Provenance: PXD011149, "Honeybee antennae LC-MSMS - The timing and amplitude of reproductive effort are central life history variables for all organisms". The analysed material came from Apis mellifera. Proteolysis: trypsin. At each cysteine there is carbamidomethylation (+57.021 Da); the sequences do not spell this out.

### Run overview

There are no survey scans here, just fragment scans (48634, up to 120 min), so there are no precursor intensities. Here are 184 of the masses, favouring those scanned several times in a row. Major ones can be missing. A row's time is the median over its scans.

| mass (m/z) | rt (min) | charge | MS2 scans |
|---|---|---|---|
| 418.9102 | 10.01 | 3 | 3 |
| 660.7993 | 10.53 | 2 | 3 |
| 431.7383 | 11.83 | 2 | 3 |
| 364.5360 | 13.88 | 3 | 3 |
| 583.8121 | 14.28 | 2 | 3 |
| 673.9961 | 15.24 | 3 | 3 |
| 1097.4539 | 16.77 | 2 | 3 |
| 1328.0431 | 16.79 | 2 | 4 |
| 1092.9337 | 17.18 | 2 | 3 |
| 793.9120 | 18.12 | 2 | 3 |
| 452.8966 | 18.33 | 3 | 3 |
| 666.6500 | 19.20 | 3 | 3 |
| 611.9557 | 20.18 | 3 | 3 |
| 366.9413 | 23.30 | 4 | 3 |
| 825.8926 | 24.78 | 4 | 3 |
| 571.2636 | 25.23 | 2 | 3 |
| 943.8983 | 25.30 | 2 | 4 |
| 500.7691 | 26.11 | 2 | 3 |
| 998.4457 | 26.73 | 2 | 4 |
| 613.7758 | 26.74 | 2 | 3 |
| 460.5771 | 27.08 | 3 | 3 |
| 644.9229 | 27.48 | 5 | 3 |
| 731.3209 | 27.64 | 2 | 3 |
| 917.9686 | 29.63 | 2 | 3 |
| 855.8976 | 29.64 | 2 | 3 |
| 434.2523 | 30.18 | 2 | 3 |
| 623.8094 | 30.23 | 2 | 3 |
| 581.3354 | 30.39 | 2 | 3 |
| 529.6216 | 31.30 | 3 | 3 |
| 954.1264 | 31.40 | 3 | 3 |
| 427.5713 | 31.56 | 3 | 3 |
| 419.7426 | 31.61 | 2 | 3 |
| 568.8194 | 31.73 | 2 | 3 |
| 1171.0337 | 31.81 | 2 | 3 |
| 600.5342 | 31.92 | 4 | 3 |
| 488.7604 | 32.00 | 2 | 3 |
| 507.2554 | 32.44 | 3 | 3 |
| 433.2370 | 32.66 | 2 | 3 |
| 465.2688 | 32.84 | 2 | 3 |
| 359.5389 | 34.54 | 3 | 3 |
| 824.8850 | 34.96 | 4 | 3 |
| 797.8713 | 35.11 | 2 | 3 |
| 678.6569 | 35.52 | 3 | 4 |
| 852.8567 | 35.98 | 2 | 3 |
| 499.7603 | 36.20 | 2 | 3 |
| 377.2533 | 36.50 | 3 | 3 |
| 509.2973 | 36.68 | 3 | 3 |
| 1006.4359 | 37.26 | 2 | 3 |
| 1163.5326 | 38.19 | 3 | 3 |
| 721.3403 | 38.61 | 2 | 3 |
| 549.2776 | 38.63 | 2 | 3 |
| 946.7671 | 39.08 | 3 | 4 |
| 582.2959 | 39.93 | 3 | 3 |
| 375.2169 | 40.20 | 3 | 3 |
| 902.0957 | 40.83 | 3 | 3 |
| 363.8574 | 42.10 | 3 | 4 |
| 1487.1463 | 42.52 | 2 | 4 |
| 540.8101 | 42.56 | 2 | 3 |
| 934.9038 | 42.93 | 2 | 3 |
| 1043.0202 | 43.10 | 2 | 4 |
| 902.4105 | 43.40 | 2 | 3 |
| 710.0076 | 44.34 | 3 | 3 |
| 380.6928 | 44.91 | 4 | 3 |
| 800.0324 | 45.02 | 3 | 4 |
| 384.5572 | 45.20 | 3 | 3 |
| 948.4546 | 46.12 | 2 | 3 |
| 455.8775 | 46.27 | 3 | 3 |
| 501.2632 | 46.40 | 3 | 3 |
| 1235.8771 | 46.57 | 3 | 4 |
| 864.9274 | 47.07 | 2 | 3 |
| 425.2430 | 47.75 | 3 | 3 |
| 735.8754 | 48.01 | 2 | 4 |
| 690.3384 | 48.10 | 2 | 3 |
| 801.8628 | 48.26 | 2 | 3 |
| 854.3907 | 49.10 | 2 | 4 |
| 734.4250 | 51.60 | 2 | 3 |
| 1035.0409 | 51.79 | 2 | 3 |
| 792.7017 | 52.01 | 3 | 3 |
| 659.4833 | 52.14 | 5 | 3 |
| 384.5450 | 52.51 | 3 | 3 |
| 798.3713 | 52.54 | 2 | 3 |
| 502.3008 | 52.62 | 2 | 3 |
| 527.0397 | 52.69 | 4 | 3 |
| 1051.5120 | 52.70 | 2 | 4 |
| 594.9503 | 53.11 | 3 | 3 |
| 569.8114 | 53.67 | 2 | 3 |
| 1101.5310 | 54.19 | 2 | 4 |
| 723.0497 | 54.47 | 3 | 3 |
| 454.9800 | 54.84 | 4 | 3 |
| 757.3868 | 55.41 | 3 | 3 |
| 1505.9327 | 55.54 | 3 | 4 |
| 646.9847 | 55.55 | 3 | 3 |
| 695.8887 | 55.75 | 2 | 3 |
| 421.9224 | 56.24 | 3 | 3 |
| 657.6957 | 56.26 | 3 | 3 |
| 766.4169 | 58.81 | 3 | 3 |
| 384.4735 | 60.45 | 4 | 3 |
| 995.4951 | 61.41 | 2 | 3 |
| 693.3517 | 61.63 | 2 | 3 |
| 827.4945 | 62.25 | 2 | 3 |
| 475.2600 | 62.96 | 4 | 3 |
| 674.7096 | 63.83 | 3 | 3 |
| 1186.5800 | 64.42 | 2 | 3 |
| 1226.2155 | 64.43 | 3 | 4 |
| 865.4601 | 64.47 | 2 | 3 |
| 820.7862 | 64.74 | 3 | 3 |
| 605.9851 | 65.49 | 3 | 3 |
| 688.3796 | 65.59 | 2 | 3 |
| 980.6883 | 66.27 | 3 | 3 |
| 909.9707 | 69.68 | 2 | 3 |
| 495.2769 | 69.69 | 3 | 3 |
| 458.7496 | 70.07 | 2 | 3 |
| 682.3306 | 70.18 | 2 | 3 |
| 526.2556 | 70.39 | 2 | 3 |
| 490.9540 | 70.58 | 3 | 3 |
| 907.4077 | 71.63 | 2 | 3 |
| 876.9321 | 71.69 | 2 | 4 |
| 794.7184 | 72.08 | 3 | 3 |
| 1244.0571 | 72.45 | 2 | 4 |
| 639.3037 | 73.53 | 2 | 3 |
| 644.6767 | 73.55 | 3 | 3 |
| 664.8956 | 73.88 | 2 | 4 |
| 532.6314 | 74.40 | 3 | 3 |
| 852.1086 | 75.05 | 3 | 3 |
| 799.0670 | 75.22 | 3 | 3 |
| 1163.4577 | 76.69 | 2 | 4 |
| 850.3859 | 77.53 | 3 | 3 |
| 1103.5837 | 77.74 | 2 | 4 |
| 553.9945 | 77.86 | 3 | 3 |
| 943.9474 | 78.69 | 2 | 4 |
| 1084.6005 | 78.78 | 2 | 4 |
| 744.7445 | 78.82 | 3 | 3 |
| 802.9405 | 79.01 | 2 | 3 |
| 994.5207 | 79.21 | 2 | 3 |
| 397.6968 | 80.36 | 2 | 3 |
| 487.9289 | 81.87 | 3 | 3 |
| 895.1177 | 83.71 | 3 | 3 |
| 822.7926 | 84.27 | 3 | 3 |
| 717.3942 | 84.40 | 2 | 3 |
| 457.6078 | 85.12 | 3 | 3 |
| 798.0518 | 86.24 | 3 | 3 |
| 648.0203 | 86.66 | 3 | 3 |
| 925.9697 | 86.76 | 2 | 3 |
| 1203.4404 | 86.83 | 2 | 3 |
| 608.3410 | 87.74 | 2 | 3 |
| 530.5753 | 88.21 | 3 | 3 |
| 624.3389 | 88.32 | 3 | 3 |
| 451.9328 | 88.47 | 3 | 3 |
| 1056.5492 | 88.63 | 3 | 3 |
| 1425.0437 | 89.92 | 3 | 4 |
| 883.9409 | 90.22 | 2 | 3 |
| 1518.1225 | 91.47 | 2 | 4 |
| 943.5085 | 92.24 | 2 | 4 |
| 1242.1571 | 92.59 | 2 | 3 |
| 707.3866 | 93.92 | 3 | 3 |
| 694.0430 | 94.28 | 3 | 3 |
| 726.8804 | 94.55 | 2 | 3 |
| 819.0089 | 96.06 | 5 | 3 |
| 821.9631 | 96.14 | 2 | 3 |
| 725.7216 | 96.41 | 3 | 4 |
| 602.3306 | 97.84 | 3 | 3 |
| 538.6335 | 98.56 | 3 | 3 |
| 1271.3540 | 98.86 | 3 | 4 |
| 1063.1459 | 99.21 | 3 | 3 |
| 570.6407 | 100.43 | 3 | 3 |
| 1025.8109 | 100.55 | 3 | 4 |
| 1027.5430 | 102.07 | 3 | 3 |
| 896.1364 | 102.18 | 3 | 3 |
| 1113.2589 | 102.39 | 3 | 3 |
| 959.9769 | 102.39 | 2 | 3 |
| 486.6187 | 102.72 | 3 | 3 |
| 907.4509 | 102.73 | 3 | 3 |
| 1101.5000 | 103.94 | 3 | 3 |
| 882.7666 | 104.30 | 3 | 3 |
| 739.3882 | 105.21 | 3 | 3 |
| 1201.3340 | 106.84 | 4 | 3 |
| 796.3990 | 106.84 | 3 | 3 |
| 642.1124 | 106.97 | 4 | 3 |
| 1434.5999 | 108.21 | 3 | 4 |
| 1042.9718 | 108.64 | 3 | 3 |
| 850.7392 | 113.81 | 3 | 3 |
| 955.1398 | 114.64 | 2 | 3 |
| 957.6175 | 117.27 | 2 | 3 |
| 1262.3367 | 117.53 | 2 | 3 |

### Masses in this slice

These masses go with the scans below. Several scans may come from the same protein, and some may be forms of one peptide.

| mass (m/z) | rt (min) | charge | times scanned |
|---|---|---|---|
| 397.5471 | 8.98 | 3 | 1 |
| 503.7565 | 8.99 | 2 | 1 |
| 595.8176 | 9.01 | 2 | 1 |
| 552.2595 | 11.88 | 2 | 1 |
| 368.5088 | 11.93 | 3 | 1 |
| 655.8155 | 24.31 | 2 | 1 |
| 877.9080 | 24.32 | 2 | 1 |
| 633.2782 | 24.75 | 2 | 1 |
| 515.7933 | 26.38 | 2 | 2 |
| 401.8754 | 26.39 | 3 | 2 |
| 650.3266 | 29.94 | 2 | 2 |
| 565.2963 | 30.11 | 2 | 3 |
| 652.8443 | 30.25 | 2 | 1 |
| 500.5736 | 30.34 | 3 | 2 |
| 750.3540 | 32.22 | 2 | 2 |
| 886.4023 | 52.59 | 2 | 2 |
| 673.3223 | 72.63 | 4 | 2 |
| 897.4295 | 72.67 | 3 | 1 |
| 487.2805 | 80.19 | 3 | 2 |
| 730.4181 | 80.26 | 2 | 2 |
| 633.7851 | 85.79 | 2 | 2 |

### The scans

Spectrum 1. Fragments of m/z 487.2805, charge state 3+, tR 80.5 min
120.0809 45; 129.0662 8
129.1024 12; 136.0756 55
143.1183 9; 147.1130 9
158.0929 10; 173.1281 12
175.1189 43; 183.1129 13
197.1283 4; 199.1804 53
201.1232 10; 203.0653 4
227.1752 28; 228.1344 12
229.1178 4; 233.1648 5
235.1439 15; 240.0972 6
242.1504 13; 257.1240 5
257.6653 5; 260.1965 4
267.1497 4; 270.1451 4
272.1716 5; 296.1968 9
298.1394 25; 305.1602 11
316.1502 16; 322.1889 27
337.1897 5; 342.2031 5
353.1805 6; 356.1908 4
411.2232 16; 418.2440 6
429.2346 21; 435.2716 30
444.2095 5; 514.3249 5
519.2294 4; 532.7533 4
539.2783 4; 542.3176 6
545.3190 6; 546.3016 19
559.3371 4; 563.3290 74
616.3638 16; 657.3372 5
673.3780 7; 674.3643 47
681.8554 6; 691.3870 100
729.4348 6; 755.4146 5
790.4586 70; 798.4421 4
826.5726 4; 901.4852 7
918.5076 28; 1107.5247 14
Marked peaks: imm F = 120.08 | y1-NH3 = 158.09 | int. SL-CO = 173.13 | y1 = 175.12 | int. SL-H2O = 183.11 | a2 = 199.18 | int. SL = 201.12 | int. DS = 203.07 | b2 = 227.18 | int. QV = 228.13 | int. LD = 229.12 | int. LQ = 242.15 | int. QQ = 257.12 | int. LDS-H2O = 298.14 | y2-NH3 = 305.16 | int. LDS = 316.15 | y2 = 322.19 | b3 = 342.20 | int. QVQ = 356.19 | b4-H2O = 411.22 | y3-NH3 = 418.24 | b4 = 429.23 | y3 = 435.27 | int. DSLQ = 444.21 | a5 = 514.32 | b5 = 542.32 | y4-H2O = 545.32 | y4-NH3 = 546.30 | y4 = 563.33 | y5-NH3 = 674.36 | y5 = 691.39 | y6 = 790.46 | y7-NH3 = 901.49 | y7 = 918.51
First choice: LLDSLQVQQLFR - 0.99
Protein: Spectrin alpha chain isoform X1 (551291, A0A7M7IGA1)

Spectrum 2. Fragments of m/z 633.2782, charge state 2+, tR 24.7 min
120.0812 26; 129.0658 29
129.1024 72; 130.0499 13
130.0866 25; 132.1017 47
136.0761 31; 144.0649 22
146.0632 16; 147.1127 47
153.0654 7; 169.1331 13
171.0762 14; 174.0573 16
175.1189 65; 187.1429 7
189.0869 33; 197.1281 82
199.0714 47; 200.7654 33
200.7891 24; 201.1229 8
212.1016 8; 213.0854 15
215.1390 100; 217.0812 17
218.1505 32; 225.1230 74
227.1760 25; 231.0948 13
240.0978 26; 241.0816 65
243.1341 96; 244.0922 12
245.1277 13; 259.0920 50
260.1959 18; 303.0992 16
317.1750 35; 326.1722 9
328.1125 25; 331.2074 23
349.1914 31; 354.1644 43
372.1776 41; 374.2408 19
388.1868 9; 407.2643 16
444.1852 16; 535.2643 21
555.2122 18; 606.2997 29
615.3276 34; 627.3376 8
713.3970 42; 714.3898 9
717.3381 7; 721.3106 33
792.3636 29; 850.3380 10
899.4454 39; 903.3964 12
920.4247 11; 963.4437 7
Marked peaks: y1-H2O = 129.10 | y1-NH3 = 130.09 | y1 = 147.11 | a2 = 189.09 | b2-H2O = 199.07 | y2-NH3 = 201.12 | b2 = 217.08 | y2 = 218.15 | b3-H2O = 328.11 | y3 = 349.19 | int. ADAW = 444.19 | y4 = 535.26 | y5 = 606.30 | y7 = 792.36 | y8-NH3 = 903.40 | y8 = 920.42
First choice: DTEQADAWMAK - 0.99
Protein: Spectrin alpha chain isoform X1 (551291, A0A7M7IGA1)

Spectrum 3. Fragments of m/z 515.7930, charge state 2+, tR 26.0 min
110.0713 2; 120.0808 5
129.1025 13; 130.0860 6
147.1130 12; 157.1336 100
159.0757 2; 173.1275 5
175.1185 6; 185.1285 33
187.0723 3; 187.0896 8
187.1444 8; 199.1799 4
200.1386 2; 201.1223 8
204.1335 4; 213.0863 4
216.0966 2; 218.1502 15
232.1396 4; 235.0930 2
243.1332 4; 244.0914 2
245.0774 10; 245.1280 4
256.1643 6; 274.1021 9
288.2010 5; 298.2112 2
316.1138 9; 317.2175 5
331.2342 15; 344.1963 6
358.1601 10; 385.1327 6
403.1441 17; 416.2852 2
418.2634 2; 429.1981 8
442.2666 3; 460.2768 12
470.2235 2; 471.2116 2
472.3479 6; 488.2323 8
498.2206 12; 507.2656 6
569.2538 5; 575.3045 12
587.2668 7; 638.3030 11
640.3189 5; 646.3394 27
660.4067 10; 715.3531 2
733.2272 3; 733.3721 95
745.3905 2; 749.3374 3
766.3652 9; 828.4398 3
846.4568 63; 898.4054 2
Marked peaks: y1-H2O = 129.10 | y1-NH3 = 130.09 | y1 = 147.11 | a2 = 157.13 | int. SA = 159.08 | b2 = 185.13 | int. AD = 187.07 | y2-H2O = 200.14 | y2-NH3 = 201.12 | y2 = 218.15 | int. EL = 243.13 | int. DE = 245.08 | int. SAD = 274.10 | b3 = 298.21 | int. ADE = 316.11 | y3 = 331.23 | int. DEL = 358.16 | int. SADE = 403.14 | int. ADEL = 429.20 | y4-H2O = 442.27 | y4 = 460.28 | y5 = 575.30 | y6 = 646.34 | y7 = 733.37 | y8-H2O = 828.44 | y8 = 846.46
First choice: AIISADELAK - 0.99
Protein: Spectrin alpha chain isoform X1 (551291, A0A7M7IGA1)

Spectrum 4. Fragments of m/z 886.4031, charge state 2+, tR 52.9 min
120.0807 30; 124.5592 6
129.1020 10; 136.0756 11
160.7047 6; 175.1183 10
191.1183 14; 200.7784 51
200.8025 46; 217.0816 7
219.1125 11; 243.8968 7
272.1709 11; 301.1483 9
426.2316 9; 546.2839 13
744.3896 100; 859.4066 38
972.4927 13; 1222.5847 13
Marked peaks: imm F = 120.08 | y1-H2O = 129.10 | imm Y = 136.08 | a2 = 191.12 | int. TD = 217.08 | b2 = 219.11 | y3-H2O = 301.15 | int. PTNL = 426.23 | y5 = 546.28 | y7 = 744.39 | y8 = 859.41 | y9 = 972.49 | y11 = 1222.58
First choice: FATDDSYLDPTNLN[Deamidated]GK - 0.50 or FATDDSYLDPTN[Deamidated]LNGK - 0.35
Protein: Spectrin alpha chain isoform X1 (551291, A0A7M7IGA1)

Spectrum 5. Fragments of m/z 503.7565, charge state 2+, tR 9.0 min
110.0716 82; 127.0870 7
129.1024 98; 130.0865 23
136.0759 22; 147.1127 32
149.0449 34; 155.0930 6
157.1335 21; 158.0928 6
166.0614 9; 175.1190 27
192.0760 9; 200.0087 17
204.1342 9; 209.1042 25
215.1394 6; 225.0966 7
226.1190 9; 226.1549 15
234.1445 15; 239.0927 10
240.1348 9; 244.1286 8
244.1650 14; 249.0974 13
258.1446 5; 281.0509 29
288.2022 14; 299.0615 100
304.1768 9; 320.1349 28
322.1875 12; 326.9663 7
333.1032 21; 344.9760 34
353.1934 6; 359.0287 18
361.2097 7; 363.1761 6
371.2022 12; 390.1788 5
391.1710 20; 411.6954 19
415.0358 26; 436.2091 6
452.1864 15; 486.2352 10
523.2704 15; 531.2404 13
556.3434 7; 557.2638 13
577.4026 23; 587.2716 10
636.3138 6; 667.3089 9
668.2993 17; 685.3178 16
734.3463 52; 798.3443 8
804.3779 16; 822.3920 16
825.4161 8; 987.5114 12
Marked peaks: imm H = 110.07 | y1-H2O = 129.10 | y1-NH3 = 130.09 | y1 = 147.11 | a2 = 157.13 | y2 = 234.14 | b3-H2O = 304.18 | b3 = 322.19 | y3-H2O = 353.19 | y3 = 371.20 | y7^2 = 411.70 | int. HQAD = 452.19 | y4 = 486.24 | y5 = 557.26 | b6 = 636.31 | y6-H2O = 667.31 | y6-NH3 = 668.30 | y6 = 685.32 | y7-H2O = 804.38 | y7 = 822.39
First choice: AIHQADHSK - 0.99
Protein: Spectrin alpha chain isoform X1 (551291, A0A7M7IGA1)

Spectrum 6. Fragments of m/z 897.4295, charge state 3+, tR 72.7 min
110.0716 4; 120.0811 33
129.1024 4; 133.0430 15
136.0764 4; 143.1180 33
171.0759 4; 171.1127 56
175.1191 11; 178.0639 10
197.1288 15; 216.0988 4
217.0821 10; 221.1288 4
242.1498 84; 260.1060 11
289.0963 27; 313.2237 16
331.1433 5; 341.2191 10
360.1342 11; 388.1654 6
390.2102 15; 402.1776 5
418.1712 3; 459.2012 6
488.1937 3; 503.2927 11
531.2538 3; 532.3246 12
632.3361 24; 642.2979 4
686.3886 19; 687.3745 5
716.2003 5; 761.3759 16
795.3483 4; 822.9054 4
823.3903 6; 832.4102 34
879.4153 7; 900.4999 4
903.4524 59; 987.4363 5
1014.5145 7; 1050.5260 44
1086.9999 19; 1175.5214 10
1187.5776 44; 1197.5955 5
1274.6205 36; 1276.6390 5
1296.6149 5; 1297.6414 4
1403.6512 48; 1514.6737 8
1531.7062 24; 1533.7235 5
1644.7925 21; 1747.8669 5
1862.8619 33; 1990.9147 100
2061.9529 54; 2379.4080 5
Marked peaks: imm H = 110.07 | imm F = 120.08 | imm C(cam) = 133.04 | a2 = 143.12 | b2 = 171.11 | y1 = 175.12 | int. SQ = 216.10 | int. ES = 217.08 | b3 = 242.15 | int. VC = 260.11 | int. CQ = 289.10 | a4 = 313.22 | int. AVC = 331.14 | b4 = 341.22 | int. CQA = 360.13 | int. VCQ = 388.17 | y3 = 390.21 | int. AAVC = 402.18 | int. AVCQ = 459.20 | y4 = 503.29 | y5 = 632.34 | y6 = 761.38 | y14^2 = 822.91 | y7 = 832.41 | y15-H2O^2 = 879.42 | y8 = 903.45 | y18-NH3^2 = 987.44 | y9 = 1050.53 | y20-NH3^2 = 1087.00 | y21^2 = 1175.52 | y10 = 1187.58 | y11 = 1274.62 | y12 = 1403.65 | y13-NH3 = 1514.67 | y13 = 1531.71 | y14 = 1644.79 | y16 = 1862.86 | y18 = 1990.91 | y19 = 2061.95
First choice: VAAVCQAGASMLQESHFAAEEISQR - 0.99
Protein: Spectrin alpha chain isoform X1 (551291, A0A7M7IGA1)

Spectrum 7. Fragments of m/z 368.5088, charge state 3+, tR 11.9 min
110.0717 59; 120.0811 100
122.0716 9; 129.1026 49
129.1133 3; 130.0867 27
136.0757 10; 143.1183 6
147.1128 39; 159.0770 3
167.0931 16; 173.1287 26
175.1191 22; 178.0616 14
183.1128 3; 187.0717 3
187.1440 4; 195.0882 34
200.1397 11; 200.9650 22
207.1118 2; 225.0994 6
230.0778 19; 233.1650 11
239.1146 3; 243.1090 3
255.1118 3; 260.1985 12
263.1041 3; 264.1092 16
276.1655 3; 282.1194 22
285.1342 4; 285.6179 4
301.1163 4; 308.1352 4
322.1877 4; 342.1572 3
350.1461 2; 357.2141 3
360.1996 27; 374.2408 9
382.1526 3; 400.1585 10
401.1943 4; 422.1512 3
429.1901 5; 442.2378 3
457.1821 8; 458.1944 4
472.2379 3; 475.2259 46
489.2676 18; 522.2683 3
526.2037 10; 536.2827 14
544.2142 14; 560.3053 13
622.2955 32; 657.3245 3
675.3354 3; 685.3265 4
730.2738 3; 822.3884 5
Marked peaks: imm H = 110.07 | imm F = 120.08 | y1-H2O = 129.10 | y1-NH3 = 130.09 | y1 = 147.11 | int. DA-CO = 159.08 | int. GH-CO = 167.09 | int. DA = 187.07 | int. GH = 195.09 | int. DN = 230.08 | y2 = 260.20 | int. FD = 263.10 | b3-H2O = 264.11 | b3 = 282.12 | int. HF = 285.13 | int. ADN = 301.12 | b6^2 = 308.14 | int. GHF = 342.16 | y3-NH3 = 357.21 | y3 = 374.24 | a4 = 401.19 | b4 = 429.19 | int. GHFD = 457.18 | y4-NH3 = 472.24 | y4 = 489.27 | b5-H2O = 526.20 | b5 = 544.21 | y5 = 560.31 | y6-H2O = 657.32 | y6 = 675.34 | b7 = 730.27 | y7 = 822.39
First choice: SGHFDADNIK - 0.99
Protein: Spectrin alpha chain isoform X1 (551291, A0A7M7IGA1)

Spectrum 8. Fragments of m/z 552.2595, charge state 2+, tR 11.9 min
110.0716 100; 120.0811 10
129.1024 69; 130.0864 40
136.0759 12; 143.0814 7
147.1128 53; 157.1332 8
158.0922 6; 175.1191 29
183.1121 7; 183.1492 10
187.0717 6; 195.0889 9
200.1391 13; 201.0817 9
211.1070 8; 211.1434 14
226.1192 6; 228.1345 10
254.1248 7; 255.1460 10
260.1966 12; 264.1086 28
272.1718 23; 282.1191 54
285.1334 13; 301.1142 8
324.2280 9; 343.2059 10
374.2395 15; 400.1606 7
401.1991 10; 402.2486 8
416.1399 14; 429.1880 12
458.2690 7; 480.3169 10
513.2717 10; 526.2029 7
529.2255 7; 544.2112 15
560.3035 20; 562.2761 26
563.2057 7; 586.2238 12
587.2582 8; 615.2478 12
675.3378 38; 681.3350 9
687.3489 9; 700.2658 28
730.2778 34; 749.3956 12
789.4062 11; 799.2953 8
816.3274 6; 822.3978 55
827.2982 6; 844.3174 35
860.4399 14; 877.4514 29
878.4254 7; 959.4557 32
Same neutral mass as scan 7, at another charge and at about the same time. Shared peaks include that scan's b4, b5, b7, y1, y2, y3, y5 and y7.
Marked peaks: imm H = 110.07 | imm F = 120.08 | y1-H2O = 129.10 | y1-NH3 = 130.09 | y1 = 147.11 | int. DA = 187.07 | int. GH = 195.09 | int. NI-CO = 200.14 | int. NI = 228.13 | a3 = 254.12 | y2 = 260.20 | b3-H2O = 264.11 | b3 = 282.12 | int. HF = 285.13 | int. ADN = 301.11 | y3 = 374.24 | int. HFD = 400.16 | int. DADN = 416.14 | b4 = 429.19 | b5-H2O = 526.20 | b5 = 544.21 | y5 = 560.30 | a6 = 587.26 | b6 = 615.25 | b7 = 730.28 | a8 = 816.33 | y7 = 822.40 | b8-NH3 = 827.30 | b8 = 844.32 | y8 = 959.46
First choice: SGHFDADNIK - 0.99
Protein: Spectrin alpha chain isoform X1 (551291, A0A7M7IGA1)

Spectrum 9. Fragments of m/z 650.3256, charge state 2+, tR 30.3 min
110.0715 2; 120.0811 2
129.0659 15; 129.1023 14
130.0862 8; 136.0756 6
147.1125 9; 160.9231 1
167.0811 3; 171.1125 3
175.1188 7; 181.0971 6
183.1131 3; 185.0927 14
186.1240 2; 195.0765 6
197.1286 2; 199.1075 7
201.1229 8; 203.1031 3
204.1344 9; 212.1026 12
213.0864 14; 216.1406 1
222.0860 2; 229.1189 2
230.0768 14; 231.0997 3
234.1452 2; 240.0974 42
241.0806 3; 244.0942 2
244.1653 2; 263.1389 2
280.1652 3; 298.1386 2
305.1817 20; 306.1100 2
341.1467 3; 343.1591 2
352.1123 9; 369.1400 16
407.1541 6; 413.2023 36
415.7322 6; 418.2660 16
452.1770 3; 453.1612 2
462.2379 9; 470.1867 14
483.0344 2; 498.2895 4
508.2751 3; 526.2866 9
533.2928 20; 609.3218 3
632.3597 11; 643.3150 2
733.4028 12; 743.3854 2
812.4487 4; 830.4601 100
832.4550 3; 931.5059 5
Marked peaks: y1-H2O = 129.10 | y1-NH3 = 130.09 | y1 = 147.11 | int. TP-CO = 171.11 | int. TP-H2O = 181.10 | int. TV-H2O = 183.11 | y2-H2O = 186.12 | int. TP = 199.11 | int. TV = 201.12 | y2 = 204.13 | a2 = 212.10 | b2-H2O = 222.09 | int. DI = 229.12 | b2 = 240.10 | y3 = 305.18 | a3 = 341.15 | b3-NH3 = 352.11 | b3 = 369.14 | int. PTVD = 413.20 | y8^2 = 415.73 | y4 = 418.27 | b4-H2O = 452.18 | b4-NH3 = 453.16 | b4 = 470.19 | int. PTVDI = 526.29 | y5 = 533.29 | y6 = 632.36 | y7 = 733.40 | y8-H2O = 812.45 | y8 = 830.46 | y9 = 931.51
First choice: [Gln->pyro-Glu]-QQETPTVDITGK - 0.99
Protein: Spectrin alpha chain isoform X1 (551291, A0A7M7IGA1)

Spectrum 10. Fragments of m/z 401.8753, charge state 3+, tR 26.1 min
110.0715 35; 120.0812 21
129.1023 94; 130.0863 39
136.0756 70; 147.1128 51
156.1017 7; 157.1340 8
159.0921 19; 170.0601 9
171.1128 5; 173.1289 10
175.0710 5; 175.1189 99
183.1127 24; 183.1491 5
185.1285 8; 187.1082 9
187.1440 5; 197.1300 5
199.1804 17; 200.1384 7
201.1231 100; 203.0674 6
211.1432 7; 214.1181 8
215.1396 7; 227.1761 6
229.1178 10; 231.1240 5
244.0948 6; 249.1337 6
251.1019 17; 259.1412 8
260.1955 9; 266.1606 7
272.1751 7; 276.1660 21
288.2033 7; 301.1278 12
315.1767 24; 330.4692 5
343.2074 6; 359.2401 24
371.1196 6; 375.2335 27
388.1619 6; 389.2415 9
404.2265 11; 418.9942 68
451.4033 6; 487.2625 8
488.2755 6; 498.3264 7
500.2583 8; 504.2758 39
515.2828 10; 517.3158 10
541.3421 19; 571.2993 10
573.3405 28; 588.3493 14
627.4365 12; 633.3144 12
Marked peaks: imm H = 110.07 | imm Y = 136.08 | y1 = 175.12 | b2-NH3 = 249.13 | y2-NH3 = 259.14 | b2 = 266.16 | y2 = 276.17 | y3 = 375.23 | b4 = 500.26 | y4 = 504.28 | b5 = 571.30 | y5 = 633.31
First choice: KHYAAEEVTR - 0.99
Protein: Spectrin alpha chain isoform X1 (551291, A0A7M7IGA1)

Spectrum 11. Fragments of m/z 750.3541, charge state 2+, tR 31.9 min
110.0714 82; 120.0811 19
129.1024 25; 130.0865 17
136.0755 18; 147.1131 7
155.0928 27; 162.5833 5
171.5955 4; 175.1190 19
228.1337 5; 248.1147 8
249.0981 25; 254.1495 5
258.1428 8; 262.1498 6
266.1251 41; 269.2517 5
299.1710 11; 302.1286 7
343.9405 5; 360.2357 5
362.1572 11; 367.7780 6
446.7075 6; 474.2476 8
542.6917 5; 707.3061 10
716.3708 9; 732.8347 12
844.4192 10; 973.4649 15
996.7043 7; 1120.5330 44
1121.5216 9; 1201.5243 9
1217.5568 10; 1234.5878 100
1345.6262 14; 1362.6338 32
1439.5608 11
Marked peaks: imm H = 110.07 | imm F = 120.08 | y1 = 175.12 | int. LN = 228.13 | b2-H2O = 248.11 | b2-NH3 = 249.10 | b2 = 266.13 | int. LNA = 299.17 | b3-H2O = 362.16 | y4 = 474.25 | y6 = 716.37 | y7 = 844.42 | y8 = 973.46 | y9 = 1120.53 | y10-NH3 = 1217.56 | y10 = 1234.59 | y11-NH3 = 1345.63 | y11 = 1362.63
First choice: HQNFEQELNANR - 0.99
Protein: Spectrin alpha chain isoform X1 (551291, A0A7M7IGA1)

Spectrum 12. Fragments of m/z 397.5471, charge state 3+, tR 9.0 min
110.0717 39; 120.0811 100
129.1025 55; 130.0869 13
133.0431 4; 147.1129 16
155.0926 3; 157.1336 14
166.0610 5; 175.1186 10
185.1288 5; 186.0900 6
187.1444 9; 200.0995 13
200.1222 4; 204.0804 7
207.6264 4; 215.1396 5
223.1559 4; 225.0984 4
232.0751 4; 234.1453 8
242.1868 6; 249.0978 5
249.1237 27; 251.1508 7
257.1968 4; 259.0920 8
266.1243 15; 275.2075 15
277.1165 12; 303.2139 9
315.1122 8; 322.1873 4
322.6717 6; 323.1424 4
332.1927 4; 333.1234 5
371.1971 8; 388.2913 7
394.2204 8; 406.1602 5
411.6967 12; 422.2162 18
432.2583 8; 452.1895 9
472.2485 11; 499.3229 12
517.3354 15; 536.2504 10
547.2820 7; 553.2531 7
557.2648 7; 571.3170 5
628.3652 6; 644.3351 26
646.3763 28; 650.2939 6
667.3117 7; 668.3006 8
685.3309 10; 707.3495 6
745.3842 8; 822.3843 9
Relative to scan 5, the neutral mass is about 184.12 Da heavier. Shared peaks include scan 5's y1, y2, y5, y6, y7 and y7^2.
Marked peaks: imm H = 110.07 | y1-H2O = 129.10 | y1-NH3 = 130.09 | y1 = 147.11 | a2 = 157.13 | b2 = 185.13 | y2 = 234.15 | int. AIH = 322.19 | y7^2 = 411.70 | int. HQAD = 452.19 | y5 = 557.26 | y6-H2O = 667.31 | y6-NH3 = 668.30 | y6 = 685.33 | y7 = 822.38
First choice: LAAIHQADHSK - 0.99
Protein: Spectrin alpha chain isoform X1 (551291, A0A7M7IGA1)

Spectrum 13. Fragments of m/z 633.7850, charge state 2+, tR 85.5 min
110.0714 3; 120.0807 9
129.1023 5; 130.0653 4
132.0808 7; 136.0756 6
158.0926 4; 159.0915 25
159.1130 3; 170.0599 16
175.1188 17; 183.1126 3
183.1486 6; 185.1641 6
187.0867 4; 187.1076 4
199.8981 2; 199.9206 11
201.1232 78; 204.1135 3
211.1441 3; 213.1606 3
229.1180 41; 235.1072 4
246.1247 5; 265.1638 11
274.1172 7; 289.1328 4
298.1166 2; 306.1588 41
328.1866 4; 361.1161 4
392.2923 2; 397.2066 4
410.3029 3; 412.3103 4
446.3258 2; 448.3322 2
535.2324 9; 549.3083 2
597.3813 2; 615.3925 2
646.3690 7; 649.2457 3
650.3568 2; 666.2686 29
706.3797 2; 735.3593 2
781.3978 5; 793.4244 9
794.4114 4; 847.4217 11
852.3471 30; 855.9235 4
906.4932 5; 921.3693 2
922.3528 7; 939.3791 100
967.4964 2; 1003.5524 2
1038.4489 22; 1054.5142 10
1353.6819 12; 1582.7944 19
Marked peaks: y1-NH3 = 158.09 | imm W = 159.09 | int. VS-CO = 159.11 | y1 = 175.12 | int. LV-CO = 185.16 | int. VS = 187.11 | a2 = 201.12 | int. LV = 213.16 | b2 = 229.12 | int. SW-CO = 246.12 | int. SW = 274.12 | y2-NH3 = 289.13 | y2 = 306.16 | b3 = 328.19 | int. MND = 361.12 | b4-H2O = 397.21 | y4 = 535.23 | y5-NH3 = 649.25 | y5 = 666.27 | y6 = 852.35 | y7-H2O = 921.37 | y7-NH3 = 922.35 | y7 = 939.38 | y8 = 1038.45
First choice: DLVSWMNDMR - 0.99
Protein: Spectrin alpha chain isoform X1 (551291, A0A7M7IGA1)

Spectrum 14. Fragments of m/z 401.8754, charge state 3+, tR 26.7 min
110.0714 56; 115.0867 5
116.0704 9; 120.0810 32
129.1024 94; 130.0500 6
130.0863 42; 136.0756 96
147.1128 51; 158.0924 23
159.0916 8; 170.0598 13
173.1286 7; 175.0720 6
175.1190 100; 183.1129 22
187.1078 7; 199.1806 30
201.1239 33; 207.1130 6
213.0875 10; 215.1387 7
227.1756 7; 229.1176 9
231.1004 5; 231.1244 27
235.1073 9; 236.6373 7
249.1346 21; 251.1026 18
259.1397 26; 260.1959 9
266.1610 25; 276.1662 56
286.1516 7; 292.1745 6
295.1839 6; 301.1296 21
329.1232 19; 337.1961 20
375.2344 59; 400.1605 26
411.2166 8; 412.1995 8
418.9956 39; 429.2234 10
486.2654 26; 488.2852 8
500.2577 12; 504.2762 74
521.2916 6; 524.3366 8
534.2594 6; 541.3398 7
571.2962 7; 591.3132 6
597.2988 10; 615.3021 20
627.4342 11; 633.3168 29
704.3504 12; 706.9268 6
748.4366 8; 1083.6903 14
Same precursor as scan 10. Shared peaks include that scan's b2, b4, b5, y1, y2, y3, y4 and y5.
Marked peaks: imm H = 110.07 | imm Y = 136.08 | y1-NH3 = 158.09 | int. VT-CO = 173.13 | y1 = 175.12 | int. VT-H2O = 183.11 | int. VT = 201.12 | int. YA-CO = 207.11 | int. EV = 229.12 | int. YA = 235.11 | b2-NH3 = 249.13 | y2-NH3 = 259.14 | b2 = 266.16 | y2 = 276.17 | b5^2 = 286.15 | int. HY = 301.13 | y3 = 375.23 | b3-H2O = 411.22 | b3-NH3 = 412.20 | b3 = 429.22 | y4-H2O = 486.27 | b4 = 500.26 | y4 = 504.28 | b5 = 571.30 | y5-H2O = 615.30 | y5 = 633.32 | y6 = 704.35
First choice: KHYAAEEVTR - 0.99
Protein: Spectrin alpha chain isoform X1 (551291, A0A7M7IGA1)

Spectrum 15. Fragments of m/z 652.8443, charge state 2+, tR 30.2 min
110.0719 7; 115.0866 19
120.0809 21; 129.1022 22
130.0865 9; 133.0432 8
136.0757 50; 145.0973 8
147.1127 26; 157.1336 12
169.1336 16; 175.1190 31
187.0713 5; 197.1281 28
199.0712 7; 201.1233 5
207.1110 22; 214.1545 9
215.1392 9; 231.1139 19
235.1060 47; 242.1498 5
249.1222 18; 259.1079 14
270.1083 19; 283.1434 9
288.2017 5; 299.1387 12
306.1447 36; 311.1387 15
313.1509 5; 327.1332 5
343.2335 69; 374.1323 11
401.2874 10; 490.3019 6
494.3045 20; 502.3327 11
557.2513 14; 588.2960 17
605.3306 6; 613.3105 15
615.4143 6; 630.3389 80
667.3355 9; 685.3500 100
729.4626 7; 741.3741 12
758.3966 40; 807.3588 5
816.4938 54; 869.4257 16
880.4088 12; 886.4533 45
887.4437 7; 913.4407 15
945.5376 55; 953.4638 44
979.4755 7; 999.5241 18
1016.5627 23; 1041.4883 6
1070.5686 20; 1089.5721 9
Marked peaks: imm Y = 136.08 | y1 = 175.12 | a2 = 207.11 | b2 = 235.11 | y2 = 288.20 | b3 = 306.14 | y5-NH3 = 613.31 | y5 = 630.34 | y6-NH3 = 741.37 | y6 = 758.40 | y7-NH3 = 869.43 | y7 = 886.45 | y8 = 999.52 | y9 = 1070.57
First choice: YAALQQPMNIR - 0.99
Protein: Spectrin alpha chain isoform X1 (551291, A0A7M7IGA1)

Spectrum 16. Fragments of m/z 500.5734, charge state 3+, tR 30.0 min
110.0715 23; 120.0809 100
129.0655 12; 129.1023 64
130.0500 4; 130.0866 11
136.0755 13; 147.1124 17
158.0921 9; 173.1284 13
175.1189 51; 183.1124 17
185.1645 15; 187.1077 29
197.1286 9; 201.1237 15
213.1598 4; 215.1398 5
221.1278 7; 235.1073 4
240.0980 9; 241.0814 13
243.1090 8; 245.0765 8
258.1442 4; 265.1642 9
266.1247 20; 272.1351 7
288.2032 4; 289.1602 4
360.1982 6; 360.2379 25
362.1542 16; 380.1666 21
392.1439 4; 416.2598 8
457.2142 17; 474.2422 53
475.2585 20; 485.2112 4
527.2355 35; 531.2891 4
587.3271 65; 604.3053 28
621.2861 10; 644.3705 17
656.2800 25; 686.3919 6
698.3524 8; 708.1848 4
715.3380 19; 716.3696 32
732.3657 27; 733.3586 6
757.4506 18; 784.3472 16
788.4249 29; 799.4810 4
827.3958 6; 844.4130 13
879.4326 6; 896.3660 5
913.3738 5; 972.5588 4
Same neutral mass as scan 11, at another charge, but 2 min earlier. Recurring here: that scan's b2, y1, y4 and y6.
Marked peaks: imm H = 110.07 | imm F = 120.08 | y1-NH3 = 158.09 | y1 = 175.12 | int. QN = 243.11 | b2 = 266.12 | y2-NH3 = 272.14 | y2 = 289.16 | y3 = 360.20 | b3-H2O = 362.15 | b3 = 380.17 | y4-NH3 = 457.21 | y4 = 474.24 | b4 = 527.24 | y5 = 587.33 | b5 = 656.28 | y6-H2O = 698.35 | y6 = 716.37 | b6 = 784.35 | y7-NH3 = 827.40 | b7-NH3 = 896.37 | b7 = 913.37
First choice: HQNFEQELNANR - 0.99
Protein: Spectrin alpha chain isoform X1 (551291, A0A7M7IGA1)

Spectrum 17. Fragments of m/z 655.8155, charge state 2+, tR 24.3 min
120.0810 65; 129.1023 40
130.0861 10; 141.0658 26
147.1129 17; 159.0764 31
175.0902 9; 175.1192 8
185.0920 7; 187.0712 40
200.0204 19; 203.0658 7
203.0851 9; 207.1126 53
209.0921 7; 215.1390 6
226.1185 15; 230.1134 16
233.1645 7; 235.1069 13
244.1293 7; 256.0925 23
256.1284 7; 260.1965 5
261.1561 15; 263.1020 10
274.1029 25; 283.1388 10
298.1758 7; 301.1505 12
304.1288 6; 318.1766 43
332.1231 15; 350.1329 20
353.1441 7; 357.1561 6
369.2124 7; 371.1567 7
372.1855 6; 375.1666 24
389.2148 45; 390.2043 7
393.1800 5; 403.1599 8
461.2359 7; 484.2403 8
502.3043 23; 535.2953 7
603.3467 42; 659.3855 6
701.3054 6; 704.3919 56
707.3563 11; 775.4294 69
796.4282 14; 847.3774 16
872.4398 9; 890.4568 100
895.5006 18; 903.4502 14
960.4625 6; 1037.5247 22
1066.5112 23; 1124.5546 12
Marked peaks: imm F = 120.08 | y1-H2O = 129.10 | y1-NH3 = 130.09 | y1 = 147.11 | a2 = 159.08 | b2 = 187.07 | int. DS = 203.07 | int. SF-CO = 207.11 | int. TL = 215.14 | int. SF = 235.11 | y2-NH3 = 244.13 | b3-H2O = 256.09 | y2 = 261.16 | int. FD = 263.10 | b3 = 274.10 | y3-NH3 = 301.15 | y3 = 318.18 | int. DSF-H2O = 332.12 | int. DSF = 350.13 | y4-NH3 = 372.19 | y4 = 389.21 | b4-H2O = 403.16 | y6 = 603.35 | y7 = 704.39 | y8 = 775.43 | y9-H2O = 872.44 | y9 = 890.46 | y10 = 1037.52 | y11 = 1124.55
First choice: ADSFDATTLAGNK - 0.99
Protein: Spectrin alpha chain isoform X1 (551291, A0A7M7IGA1)

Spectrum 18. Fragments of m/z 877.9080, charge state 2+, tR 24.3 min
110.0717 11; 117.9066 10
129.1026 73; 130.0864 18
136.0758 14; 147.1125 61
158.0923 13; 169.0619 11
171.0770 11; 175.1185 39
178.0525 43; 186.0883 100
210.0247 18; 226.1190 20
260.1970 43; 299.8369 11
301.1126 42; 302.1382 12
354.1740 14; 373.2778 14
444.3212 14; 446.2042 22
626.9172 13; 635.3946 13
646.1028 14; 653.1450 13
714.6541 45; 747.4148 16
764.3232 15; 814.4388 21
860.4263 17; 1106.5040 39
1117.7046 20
Marked peaks: y1-H2O = 129.10 | y1-NH3 = 130.09 | imm Y = 136.08 | y1 = 147.11 | a2 = 158.09 | b2-NH3 = 169.06 | b2 = 186.09 | y2 = 260.20 | b3 = 301.11 | y3 = 373.28 | y4 = 444.32 | y7 = 747.41 | b7 = 764.32 | y10 = 1106.50
First choice: NADYGKDEDSSEALLK - 0.99
Protein: Spectrin alpha chain isoform X1 (551291, A0A7M7IGA1)

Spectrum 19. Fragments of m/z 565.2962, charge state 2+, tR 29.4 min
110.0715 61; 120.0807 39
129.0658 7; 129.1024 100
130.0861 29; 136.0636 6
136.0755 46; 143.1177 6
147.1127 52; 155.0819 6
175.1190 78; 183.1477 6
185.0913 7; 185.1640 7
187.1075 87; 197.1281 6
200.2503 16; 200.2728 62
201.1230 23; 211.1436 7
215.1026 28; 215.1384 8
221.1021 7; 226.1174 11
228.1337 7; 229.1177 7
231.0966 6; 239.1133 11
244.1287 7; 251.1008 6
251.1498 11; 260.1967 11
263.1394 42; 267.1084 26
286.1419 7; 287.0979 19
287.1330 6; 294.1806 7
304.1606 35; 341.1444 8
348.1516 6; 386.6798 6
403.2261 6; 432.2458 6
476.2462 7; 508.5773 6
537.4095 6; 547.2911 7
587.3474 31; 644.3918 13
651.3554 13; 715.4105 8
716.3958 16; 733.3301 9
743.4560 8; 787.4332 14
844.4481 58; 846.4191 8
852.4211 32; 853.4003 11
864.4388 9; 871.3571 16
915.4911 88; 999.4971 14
Marked peaks: y1 = 175.12 | a2 = 187.11 | b2 = 215.10 | int. VAG = 228.13 | b3 = 286.14 | y2-NH3 = 287.13 | y5^2 = 294.18 | y2 = 304.16 | y3 = 403.23 | y5 = 587.35 | y6 = 716.40 | y7 = 787.43 | y8 = 844.45 | y9 = 915.49
First choice: DVAGAEALVER - 0.99
Protein: Spectrin alpha chain isoform X1 (551291, A0A7M7IGA1)

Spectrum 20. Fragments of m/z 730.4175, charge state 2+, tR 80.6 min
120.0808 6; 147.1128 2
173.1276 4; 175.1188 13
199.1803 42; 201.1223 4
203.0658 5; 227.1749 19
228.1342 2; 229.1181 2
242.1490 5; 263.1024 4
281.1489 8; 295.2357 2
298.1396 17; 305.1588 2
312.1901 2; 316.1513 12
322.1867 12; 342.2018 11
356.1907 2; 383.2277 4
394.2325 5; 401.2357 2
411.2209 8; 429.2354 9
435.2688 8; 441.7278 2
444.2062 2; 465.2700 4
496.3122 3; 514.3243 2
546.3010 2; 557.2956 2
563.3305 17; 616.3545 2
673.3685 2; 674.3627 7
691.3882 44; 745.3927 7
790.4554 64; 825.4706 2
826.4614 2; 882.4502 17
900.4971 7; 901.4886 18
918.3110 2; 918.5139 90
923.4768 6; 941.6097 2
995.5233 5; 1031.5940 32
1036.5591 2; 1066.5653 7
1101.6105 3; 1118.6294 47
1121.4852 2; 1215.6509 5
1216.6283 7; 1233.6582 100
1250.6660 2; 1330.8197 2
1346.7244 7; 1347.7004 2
The same neutral mass as scan 1, in a different charge state and at about the same time. Recurring here: that scan's b4, y1, y2, y3, y4, y5, y6 and y7.
Marked peaks: imm F = 120.08 | int. SL-CO = 173.13 | y1 = 175.12 | a2 = 199.18 | int. SL = 201.12 | int. DS = 203.07 | b2 = 227.17 | int. QV = 228.13 | int. LD = 229.12 | int. LQ = 242.15 | int. LDS-H2O = 298.14 | y2-NH3 = 305.16 | int. LDS = 316.15 | y2 = 322.19 | b3 = 342.20 | int. QVQ = 356.19 | a4 = 401.24 | b4-H2O = 411.22 | b4 = 429.24 | y3 = 435.27 | int. DSLQ = 444.21 | y4-NH3 = 546.30 | y4 = 563.33 | y5-NH3 = 674.36 | y5 = 691.39 | y6 = 790.46 | y7-NH3 = 901.49 | y7 = 918.51 | y8 = 1031.59 | y9-NH3 = 1101.61 | y9 = 1118.63 | y10-H2O = 1215.65 | y10-NH3 = 1216.63 | y10 = 1233.66
First choice: LLDSLQVQQLFR - 0.99
Protein: Spectrin alpha chain isoform X1 (551291, A0A7M7IGA1)

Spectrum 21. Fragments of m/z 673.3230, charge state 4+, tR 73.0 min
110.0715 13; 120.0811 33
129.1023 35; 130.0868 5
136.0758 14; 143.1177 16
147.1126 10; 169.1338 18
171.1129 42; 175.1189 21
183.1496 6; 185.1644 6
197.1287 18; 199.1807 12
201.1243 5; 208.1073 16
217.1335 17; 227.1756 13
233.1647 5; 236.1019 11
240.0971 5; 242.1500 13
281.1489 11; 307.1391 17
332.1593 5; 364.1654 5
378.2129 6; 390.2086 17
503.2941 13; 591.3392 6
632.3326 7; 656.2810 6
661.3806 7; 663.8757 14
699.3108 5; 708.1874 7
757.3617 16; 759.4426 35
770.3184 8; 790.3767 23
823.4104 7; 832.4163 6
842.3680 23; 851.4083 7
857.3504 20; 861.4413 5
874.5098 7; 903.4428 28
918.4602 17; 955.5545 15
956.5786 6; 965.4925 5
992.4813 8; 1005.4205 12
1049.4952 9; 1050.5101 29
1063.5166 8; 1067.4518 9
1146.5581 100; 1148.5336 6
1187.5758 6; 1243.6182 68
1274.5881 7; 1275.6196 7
The same neutral mass as scan 6, in a different charge state and at about the same time. The peaks in common include that scan's y1, y3, y4, y5, y7, y8, y9 and y10.
Marked peaks: imm H = 110.07 | imm F = 120.08 | a2 = 143.12 | b2 = 171.11 | y1 = 175.12 | b3 = 242.15 | y3 = 390.21 | y4 = 503.29 | y5 = 632.33 | b8 = 757.36 | y7 = 832.42 | y8 = 903.44 | y9 = 1050.51 | y10 = 1187.58 | y11 = 1274.59
First choice: VAAVCQAGASMLQESHFAAEEISQR - 0.99
Protein: Spectrin alpha chain isoform X1 (551291, A0A7M7IGA1)

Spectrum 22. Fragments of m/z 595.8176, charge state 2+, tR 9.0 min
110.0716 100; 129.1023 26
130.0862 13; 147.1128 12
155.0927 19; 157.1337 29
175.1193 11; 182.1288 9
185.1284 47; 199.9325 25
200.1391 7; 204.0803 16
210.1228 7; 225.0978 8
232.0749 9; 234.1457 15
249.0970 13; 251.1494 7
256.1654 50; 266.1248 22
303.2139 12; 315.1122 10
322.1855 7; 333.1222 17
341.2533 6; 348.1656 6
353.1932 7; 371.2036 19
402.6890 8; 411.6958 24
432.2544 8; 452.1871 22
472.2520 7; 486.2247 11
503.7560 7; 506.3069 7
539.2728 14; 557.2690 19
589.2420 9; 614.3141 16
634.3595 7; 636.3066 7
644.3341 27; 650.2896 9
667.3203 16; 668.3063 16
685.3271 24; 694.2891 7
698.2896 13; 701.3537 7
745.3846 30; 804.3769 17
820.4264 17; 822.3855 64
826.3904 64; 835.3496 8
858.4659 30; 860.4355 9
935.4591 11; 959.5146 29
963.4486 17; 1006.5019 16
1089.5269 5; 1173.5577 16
Same neutral mass as scan 12, in a different charge state and at about the same time. Recurring here: that scan's b2, y1, y2, y5, y6, y7 and y7^2.
Marked peaks: imm H = 110.07 | y1-H2O = 129.10 | y1-NH3 = 130.09 | y1 = 147.11 | a2 = 157.13 | b2 = 185.13 | int. HS = 225.10 | y2 = 234.15 | int. IH = 251.15 | b3 = 256.17 | int. HQ = 266.12 | int. AIH = 322.19 | y3-H2O = 353.19 | y3 = 371.20 | y7-H2O^2 = 402.69 | y7^2 = 411.70 | int. HQAD = 452.19 | y4 = 486.22 | y9^2 = 503.76 | b5 = 506.31 | y10^2 = 539.27 | y5 = 557.27 | b6 = 634.36 | y6-H2O = 667.32 | y6-NH3 = 668.31 | y6 = 685.33 | y7-H2O = 804.38 | b8 = 820.43 | y7 = 822.39 | y8 = 935.46 | y9 = 1006.50
First choice: LAAIHQADHSK - 0.99
Protein: Spectrin alpha chain isoform X1 (551291, A0A7M7IGA1)

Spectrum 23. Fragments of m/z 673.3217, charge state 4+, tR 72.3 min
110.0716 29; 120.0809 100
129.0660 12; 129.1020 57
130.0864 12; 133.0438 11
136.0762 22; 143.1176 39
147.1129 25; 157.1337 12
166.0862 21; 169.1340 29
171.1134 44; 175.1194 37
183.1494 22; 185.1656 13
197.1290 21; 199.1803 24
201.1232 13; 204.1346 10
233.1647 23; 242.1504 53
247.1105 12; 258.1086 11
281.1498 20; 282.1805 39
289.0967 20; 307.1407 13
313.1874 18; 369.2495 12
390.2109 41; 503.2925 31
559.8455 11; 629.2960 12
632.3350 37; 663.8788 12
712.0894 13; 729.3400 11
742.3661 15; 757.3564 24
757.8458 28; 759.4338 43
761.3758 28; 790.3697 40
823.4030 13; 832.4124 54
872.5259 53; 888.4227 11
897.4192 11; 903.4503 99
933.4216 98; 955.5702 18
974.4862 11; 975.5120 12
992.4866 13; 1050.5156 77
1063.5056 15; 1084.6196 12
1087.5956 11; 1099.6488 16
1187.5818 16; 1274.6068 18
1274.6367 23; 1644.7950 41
The same precursor as scan 21. Shared peaks include scan 21's y3, y4, y5, y7, y8, y9, y10 and y11.
Marked peaks: imm H = 110.07 | imm F = 120.08 | int. AG = 129.07 | imm C(cam) = 133.04 | a2 = 143.12 | b2 = 171.11 | y1 = 175.12 | int. IS = 201.12 | b3 = 242.15 | int. QE = 258.11 | int. CQ = 289.10 | y3 = 390.21 | y4 = 503.29 | b6 = 629.30 | y5 = 632.34 | b8 = 757.36 | y13-NH3^2 = 757.85 | y6 = 761.38 | y7 = 832.41 | y15^2 = 888.42 | b10-H2O = 897.42 | y8 = 903.45 | y9 = 1050.52 | y10 = 1187.58 | y11 = 1274.61 | y14 = 1644.80
First choice: VAAVCQAGASMLQESHFAAEEISQR - 0.99
Protein: Spectrin alpha chain isoform X1 (551291, A0A7M7IGA1)

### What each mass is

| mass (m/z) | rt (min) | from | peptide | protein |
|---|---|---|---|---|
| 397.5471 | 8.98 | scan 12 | LAAIHQADHSK | Spectrin alpha chain isoform X1 (A0A7M7IGA1) |
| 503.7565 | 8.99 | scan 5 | AIHQADHSK | Spectrin alpha chain isoform X1 (A0A7M7IGA1) |
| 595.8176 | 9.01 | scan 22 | LAAIHQADHSK | Spectrin alpha chain isoform X1 (A0A7M7IGA1) |
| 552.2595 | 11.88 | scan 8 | SGHFDADNIK | Spectrin alpha chain isoform X1 (A0A7M7IGA1) |
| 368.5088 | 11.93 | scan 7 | SGHFDADNIK | Spectrin alpha chain isoform X1 (A0A7M7IGA1) |
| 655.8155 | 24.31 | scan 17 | ADSFDATTLAGNK | Spectrin alpha chain isoform X1 (A0A7M7IGA1) |
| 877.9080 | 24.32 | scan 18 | NADYGKDEDSSEALLK | Spectrin alpha chain isoform X1 (A0A7M7IGA1) |
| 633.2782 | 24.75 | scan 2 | DTEQADAWMAK | Spectrin alpha chain isoform X1 (A0A7M7IGA1) |
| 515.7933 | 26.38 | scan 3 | AIISADELAK | Spectrin alpha chain isoform X1 (A0A7M7IGA1) |
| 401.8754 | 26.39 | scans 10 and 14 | KHYAAEEVTR | Spectrin alpha chain isoform X1 (A0A7M7IGA1) |
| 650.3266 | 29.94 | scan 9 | [Gln->pyro-Glu]-QQETPTVDITGK | Spectrin alpha chain isoform X1 (A0A7M7IGA1) |
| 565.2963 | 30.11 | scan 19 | DVAGAEALVER | Spectrin alpha chain isoform X1 (A0A7M7IGA1) |
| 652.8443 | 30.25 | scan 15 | YAALQQPMNIR | Spectrin alpha chain isoform X1 (A0A7M7IGA1) |
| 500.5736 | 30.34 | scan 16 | HQNFEQELNANR | Spectrin alpha chain isoform X1 (A0A7M7IGA1) |
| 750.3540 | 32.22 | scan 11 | HQNFEQELNANR | Spectrin alpha chain isoform X1 (A0A7M7IGA1) |
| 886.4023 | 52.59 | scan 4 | FATDDSYLDPTNLN[Deamidated]GK (site uncertain) | Spectrin alpha chain isoform X1 (A0A7M7IGA1) |
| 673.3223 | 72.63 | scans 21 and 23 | VAAVCQAGASMLQESHFAAEEISQR | Spectrin alpha chain isoform X1 (A0A7M7IGA1) |
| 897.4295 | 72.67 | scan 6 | VAAVCQAGASMLQESHFAAEEISQR | Spectrin alpha chain isoform X1 (A0A7M7IGA1) |
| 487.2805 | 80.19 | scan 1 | LLDSLQVQQLFR | Spectrin alpha chain isoform X1 (A0A7M7IGA1) |
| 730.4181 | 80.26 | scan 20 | LLDSLQVQQLFR | Spectrin alpha chain isoform X1 (A0A7M7IGA1) |
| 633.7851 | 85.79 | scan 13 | DLVSWMNDMR | Spectrin alpha chain isoform X1 (A0A7M7IGA1) |

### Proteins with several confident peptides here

- Scans 1, 2, 3, 4, 5, 6, 7, 8, 9, 10, 11, 12, 13, 14, 15, 16, 17, 18, 19, 20, 21, 22 and 23: 16 peptides of Spectrin alpha chain isoform X1 (551291, A0A7M7IGA1). These scans cover residues 324-334, 376-406, 418-430, 435-444, 479-489, 599-614, 618-629, 751-760, 770-780, 784-795, 844-868, 919-934 and 962-973 of its 2433 residues.